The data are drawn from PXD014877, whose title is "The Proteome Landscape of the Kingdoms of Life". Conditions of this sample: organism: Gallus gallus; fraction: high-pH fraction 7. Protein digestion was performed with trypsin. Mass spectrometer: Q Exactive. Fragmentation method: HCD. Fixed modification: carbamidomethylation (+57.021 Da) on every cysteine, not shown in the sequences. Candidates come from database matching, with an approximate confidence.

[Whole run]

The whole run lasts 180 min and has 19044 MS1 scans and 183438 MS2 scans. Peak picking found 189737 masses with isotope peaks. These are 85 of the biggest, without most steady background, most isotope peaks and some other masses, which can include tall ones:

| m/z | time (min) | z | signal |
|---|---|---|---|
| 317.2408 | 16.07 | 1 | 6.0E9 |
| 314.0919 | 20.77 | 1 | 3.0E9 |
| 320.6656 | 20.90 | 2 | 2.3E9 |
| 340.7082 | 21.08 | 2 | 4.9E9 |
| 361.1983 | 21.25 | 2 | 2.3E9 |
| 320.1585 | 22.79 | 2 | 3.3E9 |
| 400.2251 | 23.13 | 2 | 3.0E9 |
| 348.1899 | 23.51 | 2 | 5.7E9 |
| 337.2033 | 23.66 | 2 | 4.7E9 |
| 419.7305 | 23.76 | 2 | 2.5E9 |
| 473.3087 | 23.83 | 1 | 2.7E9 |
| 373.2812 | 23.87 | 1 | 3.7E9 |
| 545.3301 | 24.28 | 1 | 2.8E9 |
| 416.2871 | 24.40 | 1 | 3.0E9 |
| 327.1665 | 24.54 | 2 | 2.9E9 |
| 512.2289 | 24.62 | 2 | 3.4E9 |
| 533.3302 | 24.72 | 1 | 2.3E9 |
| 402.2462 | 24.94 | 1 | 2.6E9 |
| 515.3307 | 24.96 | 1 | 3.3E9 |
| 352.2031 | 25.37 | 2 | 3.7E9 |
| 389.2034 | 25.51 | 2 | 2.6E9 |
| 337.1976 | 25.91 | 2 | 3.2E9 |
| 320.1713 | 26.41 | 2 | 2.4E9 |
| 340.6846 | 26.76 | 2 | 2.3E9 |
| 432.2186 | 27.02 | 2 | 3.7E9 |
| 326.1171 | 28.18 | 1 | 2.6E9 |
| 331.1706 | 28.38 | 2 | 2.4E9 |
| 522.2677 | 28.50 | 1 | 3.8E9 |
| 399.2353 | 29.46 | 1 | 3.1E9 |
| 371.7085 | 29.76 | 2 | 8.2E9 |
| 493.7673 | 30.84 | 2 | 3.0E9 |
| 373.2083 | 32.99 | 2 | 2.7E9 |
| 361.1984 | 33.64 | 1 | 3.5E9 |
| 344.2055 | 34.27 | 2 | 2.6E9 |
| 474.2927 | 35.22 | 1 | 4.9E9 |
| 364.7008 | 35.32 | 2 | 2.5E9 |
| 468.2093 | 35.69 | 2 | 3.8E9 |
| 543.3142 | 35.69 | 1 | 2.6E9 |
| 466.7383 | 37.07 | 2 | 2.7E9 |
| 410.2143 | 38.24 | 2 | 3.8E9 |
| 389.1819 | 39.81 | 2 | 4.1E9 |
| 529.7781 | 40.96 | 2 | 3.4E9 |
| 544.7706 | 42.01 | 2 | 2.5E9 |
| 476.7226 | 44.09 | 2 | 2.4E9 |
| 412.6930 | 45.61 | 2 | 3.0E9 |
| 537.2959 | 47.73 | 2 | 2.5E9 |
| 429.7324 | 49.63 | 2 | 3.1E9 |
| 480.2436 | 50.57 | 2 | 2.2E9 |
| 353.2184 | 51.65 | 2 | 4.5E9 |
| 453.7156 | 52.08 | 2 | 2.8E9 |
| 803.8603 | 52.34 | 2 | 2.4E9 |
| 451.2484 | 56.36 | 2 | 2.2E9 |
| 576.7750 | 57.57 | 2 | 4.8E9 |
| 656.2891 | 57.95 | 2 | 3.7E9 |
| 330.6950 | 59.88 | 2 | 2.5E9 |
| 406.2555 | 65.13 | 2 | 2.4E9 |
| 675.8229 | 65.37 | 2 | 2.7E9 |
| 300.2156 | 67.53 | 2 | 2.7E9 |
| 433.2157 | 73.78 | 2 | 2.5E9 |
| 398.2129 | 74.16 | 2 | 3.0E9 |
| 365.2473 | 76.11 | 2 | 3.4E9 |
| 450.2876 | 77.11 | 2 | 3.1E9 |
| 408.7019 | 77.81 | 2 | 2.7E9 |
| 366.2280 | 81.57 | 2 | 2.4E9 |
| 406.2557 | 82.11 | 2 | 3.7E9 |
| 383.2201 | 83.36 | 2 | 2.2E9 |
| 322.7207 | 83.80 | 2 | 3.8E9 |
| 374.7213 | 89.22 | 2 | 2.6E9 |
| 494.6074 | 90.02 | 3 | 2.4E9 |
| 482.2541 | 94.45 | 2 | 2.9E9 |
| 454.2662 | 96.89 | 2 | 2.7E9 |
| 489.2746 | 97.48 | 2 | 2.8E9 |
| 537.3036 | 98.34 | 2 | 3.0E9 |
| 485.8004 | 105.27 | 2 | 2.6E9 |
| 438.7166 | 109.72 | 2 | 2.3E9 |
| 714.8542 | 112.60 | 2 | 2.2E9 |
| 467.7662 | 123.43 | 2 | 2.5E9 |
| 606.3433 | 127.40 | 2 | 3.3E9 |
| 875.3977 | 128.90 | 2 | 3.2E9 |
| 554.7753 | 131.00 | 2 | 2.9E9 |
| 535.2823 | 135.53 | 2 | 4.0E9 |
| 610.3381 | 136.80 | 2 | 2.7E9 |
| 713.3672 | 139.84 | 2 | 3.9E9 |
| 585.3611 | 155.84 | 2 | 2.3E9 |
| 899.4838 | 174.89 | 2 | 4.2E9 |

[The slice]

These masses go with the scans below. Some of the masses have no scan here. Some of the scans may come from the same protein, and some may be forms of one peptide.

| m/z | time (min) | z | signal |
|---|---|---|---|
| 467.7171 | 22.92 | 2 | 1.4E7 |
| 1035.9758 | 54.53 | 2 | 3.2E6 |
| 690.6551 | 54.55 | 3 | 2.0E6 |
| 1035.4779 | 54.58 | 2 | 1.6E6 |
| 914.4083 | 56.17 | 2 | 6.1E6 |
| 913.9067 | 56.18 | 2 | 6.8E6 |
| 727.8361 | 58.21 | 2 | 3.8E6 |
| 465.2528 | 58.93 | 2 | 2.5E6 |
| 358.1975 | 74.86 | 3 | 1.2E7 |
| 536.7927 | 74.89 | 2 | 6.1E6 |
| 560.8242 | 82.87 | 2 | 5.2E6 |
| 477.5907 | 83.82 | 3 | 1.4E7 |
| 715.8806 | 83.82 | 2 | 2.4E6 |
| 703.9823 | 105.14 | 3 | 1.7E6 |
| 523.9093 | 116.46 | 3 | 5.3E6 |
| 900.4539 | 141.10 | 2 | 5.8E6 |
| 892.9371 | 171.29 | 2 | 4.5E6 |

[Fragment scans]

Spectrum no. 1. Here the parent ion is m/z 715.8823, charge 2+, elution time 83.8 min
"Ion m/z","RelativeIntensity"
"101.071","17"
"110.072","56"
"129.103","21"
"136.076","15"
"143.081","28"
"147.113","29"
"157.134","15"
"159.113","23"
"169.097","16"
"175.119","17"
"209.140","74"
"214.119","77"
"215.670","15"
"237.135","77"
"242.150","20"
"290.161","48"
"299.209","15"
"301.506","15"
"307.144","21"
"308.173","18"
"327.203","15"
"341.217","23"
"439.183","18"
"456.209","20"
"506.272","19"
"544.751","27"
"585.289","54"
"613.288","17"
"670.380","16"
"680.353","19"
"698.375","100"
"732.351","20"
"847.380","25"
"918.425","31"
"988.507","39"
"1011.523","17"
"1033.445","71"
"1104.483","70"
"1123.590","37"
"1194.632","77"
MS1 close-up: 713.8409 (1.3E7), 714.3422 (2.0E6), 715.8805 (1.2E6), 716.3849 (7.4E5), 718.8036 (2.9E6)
Peak assignments:
mz,ion
147.113,y1 +K
307.144,y2 +C
1123.590,y9
1194.632,y10 +A
237.135,b2 +HV
308.173,b3 +A
506.272,b9^2+
129.103,y1-H2O
290.161,b3-H2O
209.140,a2
101.071,imm(Q)
110.072,imm(H)
Possible peptides:
* HVAPDHLLQICK: 0.90
Protein: Bromodomain and WD repeat-containing protein 1 (BRWD1, A0A8V0YI94)

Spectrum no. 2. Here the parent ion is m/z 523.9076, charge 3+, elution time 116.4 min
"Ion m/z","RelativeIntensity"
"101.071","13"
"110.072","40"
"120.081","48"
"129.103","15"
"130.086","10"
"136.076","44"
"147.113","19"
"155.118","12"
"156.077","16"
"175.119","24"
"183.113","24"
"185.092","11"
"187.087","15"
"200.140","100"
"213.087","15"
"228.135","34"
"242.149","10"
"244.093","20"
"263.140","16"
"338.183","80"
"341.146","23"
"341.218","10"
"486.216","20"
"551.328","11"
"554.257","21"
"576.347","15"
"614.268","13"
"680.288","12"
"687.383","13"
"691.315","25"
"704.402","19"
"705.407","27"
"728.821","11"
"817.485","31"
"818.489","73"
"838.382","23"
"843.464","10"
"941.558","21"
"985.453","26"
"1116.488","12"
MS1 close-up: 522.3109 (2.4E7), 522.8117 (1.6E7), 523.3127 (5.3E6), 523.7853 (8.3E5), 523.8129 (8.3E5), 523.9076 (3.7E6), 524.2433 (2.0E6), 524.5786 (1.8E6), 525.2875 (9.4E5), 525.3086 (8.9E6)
Peak assignments:
mz,ion
175.119,y1 +R
338.183,y2 +Y
554.257,y4 +TD
691.315,y5 +H
838.382,y6 +F
985.453,y7 +F
1116.488,y8 +M
680.288,y10^2+ +DQ
728.821,y11^2+ +P
486.216,y11^3+
614.268,y9-NH3^2+
341.146,int PDQ
101.071,imm(Q)
110.072,imm(H)
120.081,imm(F)
136.076,imm(Y)
Possible peptides:
* IPDQMFFHTDYR: 0.99
Protein: Bromodomain and WD repeat-containing protein 1 (BRWD1, A0A8V0YI94) (or a close relative)

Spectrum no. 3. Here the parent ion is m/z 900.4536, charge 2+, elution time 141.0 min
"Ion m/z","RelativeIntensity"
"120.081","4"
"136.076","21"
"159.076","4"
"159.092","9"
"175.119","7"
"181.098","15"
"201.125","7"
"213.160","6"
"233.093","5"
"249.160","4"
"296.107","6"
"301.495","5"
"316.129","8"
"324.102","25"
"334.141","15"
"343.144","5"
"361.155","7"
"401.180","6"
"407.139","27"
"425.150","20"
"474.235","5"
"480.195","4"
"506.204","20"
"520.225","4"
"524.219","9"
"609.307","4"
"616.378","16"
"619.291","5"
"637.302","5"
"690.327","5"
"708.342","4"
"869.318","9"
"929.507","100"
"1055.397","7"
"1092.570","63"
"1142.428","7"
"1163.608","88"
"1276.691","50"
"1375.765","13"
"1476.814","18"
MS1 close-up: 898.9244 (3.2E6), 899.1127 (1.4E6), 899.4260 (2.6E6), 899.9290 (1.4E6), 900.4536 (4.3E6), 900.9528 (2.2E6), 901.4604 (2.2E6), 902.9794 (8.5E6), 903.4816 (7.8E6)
Peak assignments:
mz,ion
175.119,y1 +R
616.378,y5
929.507,y8 +PTD
1092.570,y9 +Y
1163.608,y10 +A
1276.691,y11 +I
1375.765,y12 +V
1476.814,y13 +T
324.102,b2 +YC
425.150,b3 +T
524.219,b4 +V
637.302,b5 +I
708.342,b6 +A
407.139,b3-H2O
506.204,b4-H2O
619.291,b5-H2O
690.327,b6-H2O
296.107,a2
609.307,a5
201.125,int TV
213.160,int VI
343.144,int CTV-H2O
361.155,int CTV
136.076,imm(Y)
Possible peptides:
* YCTVIAYPTDLNTIR: 0.99
Protein: Bromodomain and WD repeat-containing protein 1 (BRWD1, A0A8V0YI94)

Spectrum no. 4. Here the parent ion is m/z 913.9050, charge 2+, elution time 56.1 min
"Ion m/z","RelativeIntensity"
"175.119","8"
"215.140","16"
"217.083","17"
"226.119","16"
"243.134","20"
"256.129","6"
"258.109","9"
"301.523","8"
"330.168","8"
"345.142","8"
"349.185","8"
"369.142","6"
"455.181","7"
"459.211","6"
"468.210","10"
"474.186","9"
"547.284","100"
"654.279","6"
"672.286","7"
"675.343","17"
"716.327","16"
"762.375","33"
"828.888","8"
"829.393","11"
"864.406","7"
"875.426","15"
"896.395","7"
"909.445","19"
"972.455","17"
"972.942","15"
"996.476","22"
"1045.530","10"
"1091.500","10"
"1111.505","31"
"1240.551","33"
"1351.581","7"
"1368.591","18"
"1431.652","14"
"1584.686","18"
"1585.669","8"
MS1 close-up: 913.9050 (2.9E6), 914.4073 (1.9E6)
Peak assignments:
mz,ion
175.119,y1 +R
349.185,y3 +SS
547.284,y5 +PT
675.343,y6 +Q
762.375,y7 +S
909.445,y8 +F
996.476,y9 +S
1111.505,y10 +D
1240.551,y11 +E
1584.686,y14 +SEQ
243.134,b2 +IE
330.168,b3 +S
459.211,b4 +E
1351.581,y12-NH3
215.140,a2
217.083,int ES
226.119,int QP
258.109,int EQ
345.142,int SEQ
474.186,int ESEQ
Possible peptides:
* IESEQEDSFSQPTSSR: 0.99
Protein: Bromodomain and WD repeat-containing protein 1 (BRWD1, A0A8V0YI94)

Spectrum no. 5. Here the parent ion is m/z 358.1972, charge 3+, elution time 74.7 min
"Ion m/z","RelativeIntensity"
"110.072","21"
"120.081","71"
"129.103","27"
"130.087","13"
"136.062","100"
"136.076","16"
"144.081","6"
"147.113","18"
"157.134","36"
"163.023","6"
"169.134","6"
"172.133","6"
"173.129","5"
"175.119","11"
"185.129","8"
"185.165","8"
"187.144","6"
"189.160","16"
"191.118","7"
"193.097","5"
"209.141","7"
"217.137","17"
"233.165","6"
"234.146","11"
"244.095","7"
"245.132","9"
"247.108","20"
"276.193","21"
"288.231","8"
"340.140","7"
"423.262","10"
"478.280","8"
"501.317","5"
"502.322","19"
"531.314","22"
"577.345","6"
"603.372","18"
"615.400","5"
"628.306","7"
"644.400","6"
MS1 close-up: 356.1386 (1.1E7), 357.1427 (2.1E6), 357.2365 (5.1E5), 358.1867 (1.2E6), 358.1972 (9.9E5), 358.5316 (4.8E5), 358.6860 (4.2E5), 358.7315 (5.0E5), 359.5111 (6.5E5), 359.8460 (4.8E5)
Peak assignments:
mz,ion
147.113,y1 +K
628.306,y6
185.129,b2 +LA
129.103,y1-H2O
130.087,y1-NH3
157.134,a2
110.072,imm(H)
120.081,imm(F)
Possible peptides:
* LAFIDHATGK: 0.90
Protein: Bromodomain and WD repeat-containing protein 1 (BRWD1, A0A8V0YI94)

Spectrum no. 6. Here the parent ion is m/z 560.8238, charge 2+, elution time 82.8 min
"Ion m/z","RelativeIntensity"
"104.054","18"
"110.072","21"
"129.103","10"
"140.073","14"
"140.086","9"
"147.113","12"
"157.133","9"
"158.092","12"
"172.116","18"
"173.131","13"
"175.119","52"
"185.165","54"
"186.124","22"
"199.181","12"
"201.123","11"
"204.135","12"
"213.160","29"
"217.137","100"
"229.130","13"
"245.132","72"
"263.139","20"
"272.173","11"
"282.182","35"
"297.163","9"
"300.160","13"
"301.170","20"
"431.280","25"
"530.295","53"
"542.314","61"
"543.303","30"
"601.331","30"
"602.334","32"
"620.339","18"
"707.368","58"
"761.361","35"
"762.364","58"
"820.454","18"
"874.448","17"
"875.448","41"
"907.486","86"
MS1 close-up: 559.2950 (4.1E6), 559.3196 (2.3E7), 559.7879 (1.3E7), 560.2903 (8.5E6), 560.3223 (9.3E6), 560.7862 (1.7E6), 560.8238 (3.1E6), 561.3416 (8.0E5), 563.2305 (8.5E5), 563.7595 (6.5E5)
Peak assignments:
mz,ion
175.119,y1 +R
620.339,y6
707.368,y7 +S
820.454,y8 +L
907.486,y9 +S
213.160,b2 +VL
158.092,y1-NH3
282.182,b3-H2O
185.165,a2
Possible peptides:
* VLSLSTSSAVR isolated at M+1: 0.99
Protein: Bromodomain and WD repeat-containing protein 1 (BRWD1, A0A8V0YI94)

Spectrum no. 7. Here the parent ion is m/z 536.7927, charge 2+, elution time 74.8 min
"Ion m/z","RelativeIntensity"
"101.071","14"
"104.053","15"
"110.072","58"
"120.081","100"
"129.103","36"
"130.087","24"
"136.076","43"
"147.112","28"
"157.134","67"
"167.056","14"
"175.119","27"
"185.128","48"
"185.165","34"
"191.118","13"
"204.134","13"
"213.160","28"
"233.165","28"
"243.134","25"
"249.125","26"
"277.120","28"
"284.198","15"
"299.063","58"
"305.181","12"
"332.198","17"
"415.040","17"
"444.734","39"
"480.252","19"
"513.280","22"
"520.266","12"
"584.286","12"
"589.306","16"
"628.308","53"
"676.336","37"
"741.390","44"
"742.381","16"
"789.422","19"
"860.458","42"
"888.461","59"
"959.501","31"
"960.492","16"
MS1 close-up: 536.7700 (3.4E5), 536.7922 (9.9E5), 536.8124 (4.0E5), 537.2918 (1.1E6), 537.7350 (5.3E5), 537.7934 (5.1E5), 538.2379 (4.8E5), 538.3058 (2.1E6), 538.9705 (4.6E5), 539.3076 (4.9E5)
The same neutral mass as scan 5, in a different charge state and at about the same time. Recurring here: scan 5's b2, y1 and y6.
Peak assignments:
mz,ion
147.112,y1 +K
204.134,y2 +G
305.181,y3 +T
513.280,y5 +HA
628.308,y6 +D
741.390,y7 +I
888.461,y8 +F
444.734,y8^2+
959.501,y9 +A
480.252,y9^2+
185.128,b2 +LA
332.198,b3 +F
129.103,y1-H2O
130.087,y1-NH3
157.134,a2
110.072,imm(H)
120.081,imm(F)
Possible peptides:
* LAFIDHATGK: 0.99
Protein: Bromodomain and WD repeat-containing protein 1 (BRWD1, A0A8V0YI94)

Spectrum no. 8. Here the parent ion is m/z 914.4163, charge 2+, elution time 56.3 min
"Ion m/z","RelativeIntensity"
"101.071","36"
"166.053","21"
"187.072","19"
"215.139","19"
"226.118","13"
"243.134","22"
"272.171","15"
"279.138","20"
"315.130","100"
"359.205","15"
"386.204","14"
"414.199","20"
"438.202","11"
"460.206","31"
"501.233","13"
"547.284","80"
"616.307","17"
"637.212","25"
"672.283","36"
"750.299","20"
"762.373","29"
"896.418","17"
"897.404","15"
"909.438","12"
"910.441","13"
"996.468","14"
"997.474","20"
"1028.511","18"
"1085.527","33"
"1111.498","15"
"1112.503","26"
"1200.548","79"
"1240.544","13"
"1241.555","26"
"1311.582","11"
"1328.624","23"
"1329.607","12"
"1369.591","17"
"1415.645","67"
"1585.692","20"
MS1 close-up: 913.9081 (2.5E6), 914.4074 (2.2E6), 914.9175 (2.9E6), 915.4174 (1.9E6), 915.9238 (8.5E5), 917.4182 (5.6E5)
Peak assignments:
mz,ion
547.284,y5
762.373,y7 +SQ
909.438,y8 +F
996.468,y9 +S
1111.498,y10 +D
1240.544,y11 +E
243.134,b2 +IE
215.139,a2
101.071,imm(Q)
910.441,y8 iso1
997.474,y9 iso1
1112.503,y10 iso1
1241.555,y11 iso1
Possible peptides:
* IESEQEDSFSQPTSSR isolated at M+1: 0.75
* IESEQ(deam)EDSFSQPTSSR: 0.15
The 1 Da shift has two readings: isotope or deamidation.
Protein: Bromodomain and WD repeat-containing protein 1 (BRWD1, A0A8V0YI94)

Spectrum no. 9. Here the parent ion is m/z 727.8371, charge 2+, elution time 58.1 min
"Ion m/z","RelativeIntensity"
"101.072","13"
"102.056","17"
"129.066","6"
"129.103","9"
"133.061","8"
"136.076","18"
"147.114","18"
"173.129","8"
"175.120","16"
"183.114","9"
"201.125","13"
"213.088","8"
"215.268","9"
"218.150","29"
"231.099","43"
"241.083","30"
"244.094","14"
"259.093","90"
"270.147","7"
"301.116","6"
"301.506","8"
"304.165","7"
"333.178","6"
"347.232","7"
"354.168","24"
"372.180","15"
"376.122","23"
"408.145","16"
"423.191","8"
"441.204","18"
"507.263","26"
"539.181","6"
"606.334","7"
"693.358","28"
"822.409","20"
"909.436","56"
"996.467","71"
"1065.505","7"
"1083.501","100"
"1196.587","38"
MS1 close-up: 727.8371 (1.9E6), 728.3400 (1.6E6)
Peak assignments:
mz,ion
147.114,y1 +K
347.232,y3 +TV
507.263,y4 +C
606.334,y5 +V
693.358,y6 +S
822.409,y7 +E
909.436,y8 +S
996.467,y9 +S
1083.501,y10 +S
1196.587,y11 +L
259.093,b2 +EE
372.180,b3 +L
129.103,y1-H2O
1065.505,y10-H2O
241.083,b2-H2O
354.168,b3-H2O
441.204,b4-H2O
102.056,a1
231.099,a2
173.129,int LS-CO
183.114,int LS-H2O
201.125,int LS
Possible peptides:
* EELSSSESVCTVK: 0.99
Protein: Bromodomain and WD repeat-containing protein 1 (BRWD1, A0A8V0YI94)

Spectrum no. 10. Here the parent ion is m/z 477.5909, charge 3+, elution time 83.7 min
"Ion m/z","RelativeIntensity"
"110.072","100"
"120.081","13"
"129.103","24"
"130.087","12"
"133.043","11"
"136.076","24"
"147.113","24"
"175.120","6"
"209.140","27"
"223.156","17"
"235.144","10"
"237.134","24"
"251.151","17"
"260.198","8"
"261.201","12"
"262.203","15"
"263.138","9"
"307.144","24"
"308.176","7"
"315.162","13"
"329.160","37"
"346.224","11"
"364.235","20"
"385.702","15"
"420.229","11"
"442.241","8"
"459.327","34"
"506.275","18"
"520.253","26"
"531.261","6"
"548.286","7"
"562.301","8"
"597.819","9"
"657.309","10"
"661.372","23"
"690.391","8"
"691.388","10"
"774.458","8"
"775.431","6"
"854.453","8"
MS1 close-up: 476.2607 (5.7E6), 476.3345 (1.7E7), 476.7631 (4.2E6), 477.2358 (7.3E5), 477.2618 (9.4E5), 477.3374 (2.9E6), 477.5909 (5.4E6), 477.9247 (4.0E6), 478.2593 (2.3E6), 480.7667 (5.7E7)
Same neutral mass as scan 1, in a different charge state and at about the same time. Recurring here: scan 1's b2, b3, b9^2+, y1 and y2.
Peak assignments:
mz,ion
147.113,y1 +K
307.144,y2 +C
420.229,y3 +I
548.286,y4 +Q
661.372,y5 +L
774.458,y6 +L
562.301,y9^2+ +PDH
597.819,y10^2+ +A
237.134,b2 +HV
308.176,b3 +A
520.253,b5 +PD
657.309,b6 +H
329.160,b6^2+
385.702,b7^2+ +L
442.241,b8^2+ +L
506.275,b9^2+ +Q
129.103,y1-H2O
130.087,y1-NH3
531.261,y4-NH3
209.140,a2
223.156,int HL-CO
251.151,int HL
364.235,int HLL
110.072,imm(H)
133.043,imm(C(cam))
Possible peptides:
* HVAPDHLLQICK: 0.99
Protein: Bromodomain and WD repeat-containing protein 1 (BRWD1, A0A8V0YI94)

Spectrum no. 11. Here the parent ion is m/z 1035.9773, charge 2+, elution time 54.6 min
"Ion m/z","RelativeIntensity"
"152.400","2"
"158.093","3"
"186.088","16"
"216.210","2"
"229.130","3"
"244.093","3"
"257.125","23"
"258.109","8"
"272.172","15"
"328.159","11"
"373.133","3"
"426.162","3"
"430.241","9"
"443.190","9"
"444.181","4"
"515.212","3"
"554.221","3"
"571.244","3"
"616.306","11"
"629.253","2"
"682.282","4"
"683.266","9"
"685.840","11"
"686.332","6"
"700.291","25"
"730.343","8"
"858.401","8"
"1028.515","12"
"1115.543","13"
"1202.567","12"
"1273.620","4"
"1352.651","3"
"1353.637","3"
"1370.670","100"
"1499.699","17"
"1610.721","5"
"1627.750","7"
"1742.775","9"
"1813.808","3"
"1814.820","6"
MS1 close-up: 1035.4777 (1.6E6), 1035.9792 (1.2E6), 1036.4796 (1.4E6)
Peak assignments:
mz,ion
272.172,y2 +PR
430.241,y4 +GT
616.306,y6 +GE
730.343,y7 +N
858.401,y8 +Q
1028.515,y10 +GL
1115.543,y11 +S
1202.567,y12 +S
1273.620,y13 +A
1370.670,y14 +P
685.840,y14^2+
1499.699,y15 +E
1627.750,y16 +Q
1742.775,y17 +D
1813.808,y18 +A
186.088,b2 +NA
257.125,b3 +A
328.159,b4 +A
443.190,b5 +D
571.244,b6 +Q
700.291,b7 +E
1352.651,y14-H2O
1353.637,y14-NH3
1610.721,y16-NH3
426.162,b5-NH3
554.221,b6-NH3
682.282,b7-H2O
683.266,b7-NH3
158.093,a2
229.130,a3
244.093,int DQ
258.109,int QE
373.133,int DQE
1814.820,y18 iso1
Possible peptides:
* NAAADQEPASSGLQNGEGTPR isolated at M+1: 0.99
Protein: Bromodomain and WD repeat-containing protein 1 (BRWD1, A0A8V0YI94)

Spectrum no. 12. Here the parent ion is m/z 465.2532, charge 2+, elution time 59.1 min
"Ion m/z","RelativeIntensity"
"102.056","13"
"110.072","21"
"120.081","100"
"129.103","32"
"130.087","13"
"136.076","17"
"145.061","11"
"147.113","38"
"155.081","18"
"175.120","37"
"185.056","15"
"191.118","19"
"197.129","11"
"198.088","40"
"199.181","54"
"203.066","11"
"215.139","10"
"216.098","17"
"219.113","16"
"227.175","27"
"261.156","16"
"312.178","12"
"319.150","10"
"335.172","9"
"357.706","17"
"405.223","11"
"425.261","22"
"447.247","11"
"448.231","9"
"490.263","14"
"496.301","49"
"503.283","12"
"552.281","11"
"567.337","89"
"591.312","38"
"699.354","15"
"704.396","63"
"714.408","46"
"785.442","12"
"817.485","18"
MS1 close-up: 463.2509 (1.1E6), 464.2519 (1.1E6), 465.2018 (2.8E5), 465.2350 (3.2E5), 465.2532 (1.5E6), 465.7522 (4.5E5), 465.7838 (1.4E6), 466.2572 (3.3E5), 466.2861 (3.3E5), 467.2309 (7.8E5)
Peak assignments:
mz,ion
175.120,y1 +R
312.178,y2 +H
425.261,y3 +L
496.301,y4 +A
567.337,y5 +A
714.408,y6 +F
357.706,y6^2+
785.442,y7 +A
145.061,b2 +GS
216.098,b3 +A
198.088,b3-H2O
191.118,int AF-CO
219.113,int AF
110.072,imm(H)
120.081,imm(F)
Possible peptides:
* GSAFAALHR: 0.99
Protein: Bromodomain and WD repeat-containing protein 1 (BRWD1, A0A8V0YI94) (or a close relative)

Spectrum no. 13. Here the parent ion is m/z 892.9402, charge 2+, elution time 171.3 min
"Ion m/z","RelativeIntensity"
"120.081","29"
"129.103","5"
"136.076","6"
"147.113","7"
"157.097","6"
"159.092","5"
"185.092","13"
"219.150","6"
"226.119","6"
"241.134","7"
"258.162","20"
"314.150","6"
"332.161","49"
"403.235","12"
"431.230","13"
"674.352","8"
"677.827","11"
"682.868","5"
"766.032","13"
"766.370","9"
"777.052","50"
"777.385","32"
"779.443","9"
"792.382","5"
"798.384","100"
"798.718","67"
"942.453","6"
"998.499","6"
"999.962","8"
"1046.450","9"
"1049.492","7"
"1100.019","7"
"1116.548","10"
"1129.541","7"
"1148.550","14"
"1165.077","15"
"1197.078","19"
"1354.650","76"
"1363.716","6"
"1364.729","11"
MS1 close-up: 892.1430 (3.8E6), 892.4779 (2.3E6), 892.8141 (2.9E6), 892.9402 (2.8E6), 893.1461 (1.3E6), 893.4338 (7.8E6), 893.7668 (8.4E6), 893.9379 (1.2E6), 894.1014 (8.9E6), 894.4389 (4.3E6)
Peak assignments:
mz,ion
998.499,y8
1129.541,y9 +M
1354.650,y11 +PQ
677.827,y11^2+
185.092,b2 +SP
332.161,b3 +F
431.230,b4 +V
792.382,y13-NH3^2+
314.150,b3-H2O
157.097,a2
403.235,a4
120.081,imm(F)
136.076,imm(Y)
Possible peptides:
* SPFVPQMGDEVIYFR: 0.90
Protein: Bromodomain and WD repeat-containing protein 1 (BRWD1, A0A8V0YI94)

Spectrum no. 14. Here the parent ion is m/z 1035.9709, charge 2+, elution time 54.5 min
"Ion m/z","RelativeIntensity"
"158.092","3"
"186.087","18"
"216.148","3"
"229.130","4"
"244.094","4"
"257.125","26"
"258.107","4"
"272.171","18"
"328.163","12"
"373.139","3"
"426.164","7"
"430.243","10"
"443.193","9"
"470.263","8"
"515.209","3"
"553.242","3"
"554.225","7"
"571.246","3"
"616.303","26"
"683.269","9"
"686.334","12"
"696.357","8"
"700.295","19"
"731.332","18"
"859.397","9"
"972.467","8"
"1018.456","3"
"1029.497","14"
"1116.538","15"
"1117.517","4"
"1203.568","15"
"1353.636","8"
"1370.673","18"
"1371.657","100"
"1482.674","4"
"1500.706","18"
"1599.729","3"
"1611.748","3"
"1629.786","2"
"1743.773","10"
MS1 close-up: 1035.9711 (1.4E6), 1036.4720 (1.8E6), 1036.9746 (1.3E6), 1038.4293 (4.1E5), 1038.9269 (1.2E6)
Peak assignments:
mz,ion
272.171,y2 +PR
430.243,y4 +GT
616.303,y6 +GE
731.332,y7 +N(deam)
859.397,y8 +Q
972.467,y9 +L
1029.497,y10 +G
1116.538,y11 +S
1203.568,y12 +S
1371.657,y14 +PA
686.334,y14^2+
1500.706,y15 +E
1743.773,y17 +DQ
186.087,b2 +NA
257.125,b3 +A
328.163,b4 +A
443.193,b5 +D
571.246,b6 +Q
700.295,b7 +E
1353.636,y14-H2O
1482.674,y15-H2O
1611.748,y16-NH3
426.164,b5-NH3
553.242,b6-H2O
554.225,b6-NH3
683.269,b7-NH3
158.092,a2
229.130,a3
244.094,int DQ
258.107,int QE
373.139,int DQE
Possible peptides:
* NAAADQEPASSGLQN(deam)GEGTPR: 0.99
Protein: Bromodomain and WD repeat-containing protein 1 (BRWD1, A0A8V0YI94)

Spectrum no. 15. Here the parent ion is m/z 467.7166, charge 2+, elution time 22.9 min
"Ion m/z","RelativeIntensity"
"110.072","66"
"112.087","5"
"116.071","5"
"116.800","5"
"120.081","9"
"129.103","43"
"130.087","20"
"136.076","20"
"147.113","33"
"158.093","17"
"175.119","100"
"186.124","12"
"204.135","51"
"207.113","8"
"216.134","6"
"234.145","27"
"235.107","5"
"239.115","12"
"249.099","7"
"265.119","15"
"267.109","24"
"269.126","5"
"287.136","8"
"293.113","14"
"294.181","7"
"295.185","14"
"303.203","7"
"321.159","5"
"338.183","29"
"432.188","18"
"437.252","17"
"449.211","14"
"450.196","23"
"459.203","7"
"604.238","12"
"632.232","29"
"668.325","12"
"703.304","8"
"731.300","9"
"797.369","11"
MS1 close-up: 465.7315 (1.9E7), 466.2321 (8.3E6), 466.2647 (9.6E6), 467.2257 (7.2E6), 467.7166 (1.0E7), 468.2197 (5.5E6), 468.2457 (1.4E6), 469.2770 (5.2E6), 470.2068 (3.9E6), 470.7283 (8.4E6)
Peak assignments:
mz,ion
147.113,y1 +K
204.135,y2 +G
303.203,y3 +V
668.325,y6 +SDY
797.369,y7 +E
267.109,b2 +HE
632.232,b5 +SDY
731.300,b6 +V
129.103,y1-H2O
130.087,y1-NH3
186.124,y2-H2O
249.099,b2-H2O
239.115,a2
604.238,a5
703.304,a6
459.203,precursor-NH3^2+
110.072,imm(H)
136.076,imm(Y)
Possible peptides:
* HESDYVGK: 0.99
Protein: Plasmalemma vesicle associated protein (PLVAP, A0A1L1RZT1)

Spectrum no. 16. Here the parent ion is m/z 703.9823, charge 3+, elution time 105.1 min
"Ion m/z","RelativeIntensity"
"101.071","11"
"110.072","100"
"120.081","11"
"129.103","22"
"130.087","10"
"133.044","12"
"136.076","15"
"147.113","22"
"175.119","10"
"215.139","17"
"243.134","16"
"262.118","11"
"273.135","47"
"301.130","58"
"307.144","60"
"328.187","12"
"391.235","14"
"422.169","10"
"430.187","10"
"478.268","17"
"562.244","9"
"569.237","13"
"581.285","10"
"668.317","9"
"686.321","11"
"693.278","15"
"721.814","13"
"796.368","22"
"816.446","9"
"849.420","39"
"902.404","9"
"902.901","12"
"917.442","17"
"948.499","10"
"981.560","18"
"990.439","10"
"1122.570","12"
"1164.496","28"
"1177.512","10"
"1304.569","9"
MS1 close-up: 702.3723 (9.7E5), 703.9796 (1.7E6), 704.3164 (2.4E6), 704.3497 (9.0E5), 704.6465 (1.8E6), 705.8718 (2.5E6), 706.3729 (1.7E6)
Peak assignments:
mz,ion
147.113,y1 +K
307.144,y2 +C
422.169,y3 +D
569.237,y4 +F
668.317,y5 +V
796.368,y7 +GA
990.439,y9 +GH
1304.569,y12 +EGQ
301.130,b2 +HY
562.244,b4 +FN
693.278,b5 +M
1177.512,b10
721.814,b13^2+ +HGA
902.404,b16^2+ +VFD
129.103,y1-H2O
130.087,y1-NH3
430.187,b3-H2O
273.135,a2
215.139,int IE-CO
243.134,int IE
262.118,int FN
101.071,imm(Q)
110.072,imm(H)
120.081,imm(F)
133.044,imm(C(cam))
136.076,imm(Y)
902.901,b16^2+ iso1
Possible peptides:
* HYFNMIEGQGHGAVFDCK: 0.99
Protein: Bromodomain and WD repeat-containing protein 1 (BRWD1, A0A8V0YI94)

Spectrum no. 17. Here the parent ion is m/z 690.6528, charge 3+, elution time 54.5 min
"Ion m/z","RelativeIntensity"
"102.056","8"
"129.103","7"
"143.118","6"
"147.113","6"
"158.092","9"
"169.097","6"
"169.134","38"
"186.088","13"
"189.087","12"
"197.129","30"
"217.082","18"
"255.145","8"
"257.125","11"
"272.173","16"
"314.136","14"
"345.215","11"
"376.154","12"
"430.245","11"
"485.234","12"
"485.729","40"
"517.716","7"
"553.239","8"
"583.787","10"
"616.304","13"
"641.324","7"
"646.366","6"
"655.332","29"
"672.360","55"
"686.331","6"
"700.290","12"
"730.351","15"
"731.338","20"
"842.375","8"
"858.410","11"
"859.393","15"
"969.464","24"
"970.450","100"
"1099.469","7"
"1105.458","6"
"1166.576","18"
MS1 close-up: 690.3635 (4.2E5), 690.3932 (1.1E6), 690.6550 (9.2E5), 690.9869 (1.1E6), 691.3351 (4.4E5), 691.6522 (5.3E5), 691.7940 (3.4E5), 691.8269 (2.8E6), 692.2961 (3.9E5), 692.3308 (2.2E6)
Compared with scan 14, the neutral mass is about 0.99 Da lighter. Recurring here: scan 14's b2, b3, b7, y2, y4 and y6. Shifted by that mass: that scan's y7 to 730.351, y8 to 858.410.
Peak assignments:
mz,ion
272.173,y2 +PR
430.245,y4 +GT
616.304,y6 +GE
730.351,y7 +N
858.410,y8 +Q
186.088,b2 +NA
257.125,b3 +A
700.290,b7
1099.469,b12
255.145,y2-NH3
969.464,y20-H2O^2+
553.239,b6-H2O
158.092,a2
102.056,imm(E)
Possible peptides:
* NAAADQEPASSGLQNGEGTPR: 0.90
Protein: Bromodomain and WD repeat-containing protein 1 (BRWD1, A0A8V0YI94)

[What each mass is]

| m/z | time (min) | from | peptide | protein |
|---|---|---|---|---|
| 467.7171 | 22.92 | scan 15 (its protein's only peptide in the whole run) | HESDYVGK | PLVAP (rests on one peptide) |
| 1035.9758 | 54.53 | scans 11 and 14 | NAAADQEPASSGLQNGEGTPR isolated at M+1 | BRWD1 |
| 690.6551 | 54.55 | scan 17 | NAAADQEPASSGLQNGEGTPR | BRWD1 |
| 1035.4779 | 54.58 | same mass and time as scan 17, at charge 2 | NAAADQEPASSGLQNGEGTPR | BRWD1 |
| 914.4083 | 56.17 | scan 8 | IESEQEDSFSQPTSSR isolated at M+1 (uncertain) | BRWD1 |
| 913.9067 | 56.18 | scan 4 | IESEQEDSFSQPTSSR | BRWD1 |
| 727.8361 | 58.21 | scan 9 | EELSSSESVCTVK | BRWD1 |
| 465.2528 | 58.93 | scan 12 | GSAFAALHR | BRWD1 (or a close relative) |
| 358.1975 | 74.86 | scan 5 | LAFIDHATGK | BRWD1 |
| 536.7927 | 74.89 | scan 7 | LAFIDHATGK | BRWD1 |
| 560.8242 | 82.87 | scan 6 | VLSLSTSSAVR isolated at M+1 | BRWD1 |
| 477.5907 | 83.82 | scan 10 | HVAPDHLLQICK | BRWD1 |
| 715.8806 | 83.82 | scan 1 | HVAPDHLLQICK | BRWD1 |
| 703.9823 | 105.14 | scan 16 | HYFNMIEGQGHGAVFDCK | BRWD1 |
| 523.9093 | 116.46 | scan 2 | IPDQMFFHTDYR | BRWD1 (or a close relative) |
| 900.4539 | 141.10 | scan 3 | YCTVIAYPTDLNTIR | BRWD1 |
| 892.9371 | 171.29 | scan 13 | SPFVPQMGDEVIYFR | BRWD1 |

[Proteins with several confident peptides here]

- Scans 1, 2, 3, 4, 5, 6, 7, 8, 9, 10, 11, 12, 13, 14, 16 and 17: 11 peptides of Bromodomain and WD repeat-containing protein 1 (BRWD1, A0A8V0YI94). These scans cover residues 75-86, 128-136, 509-526, 557-568, 673-693, 958-972, 1027-1036, 1200-1214, 1476-1491, 1725-1735 and 1986-1998 of its 2306 residues. 2 of the peptides could also come from a close relative.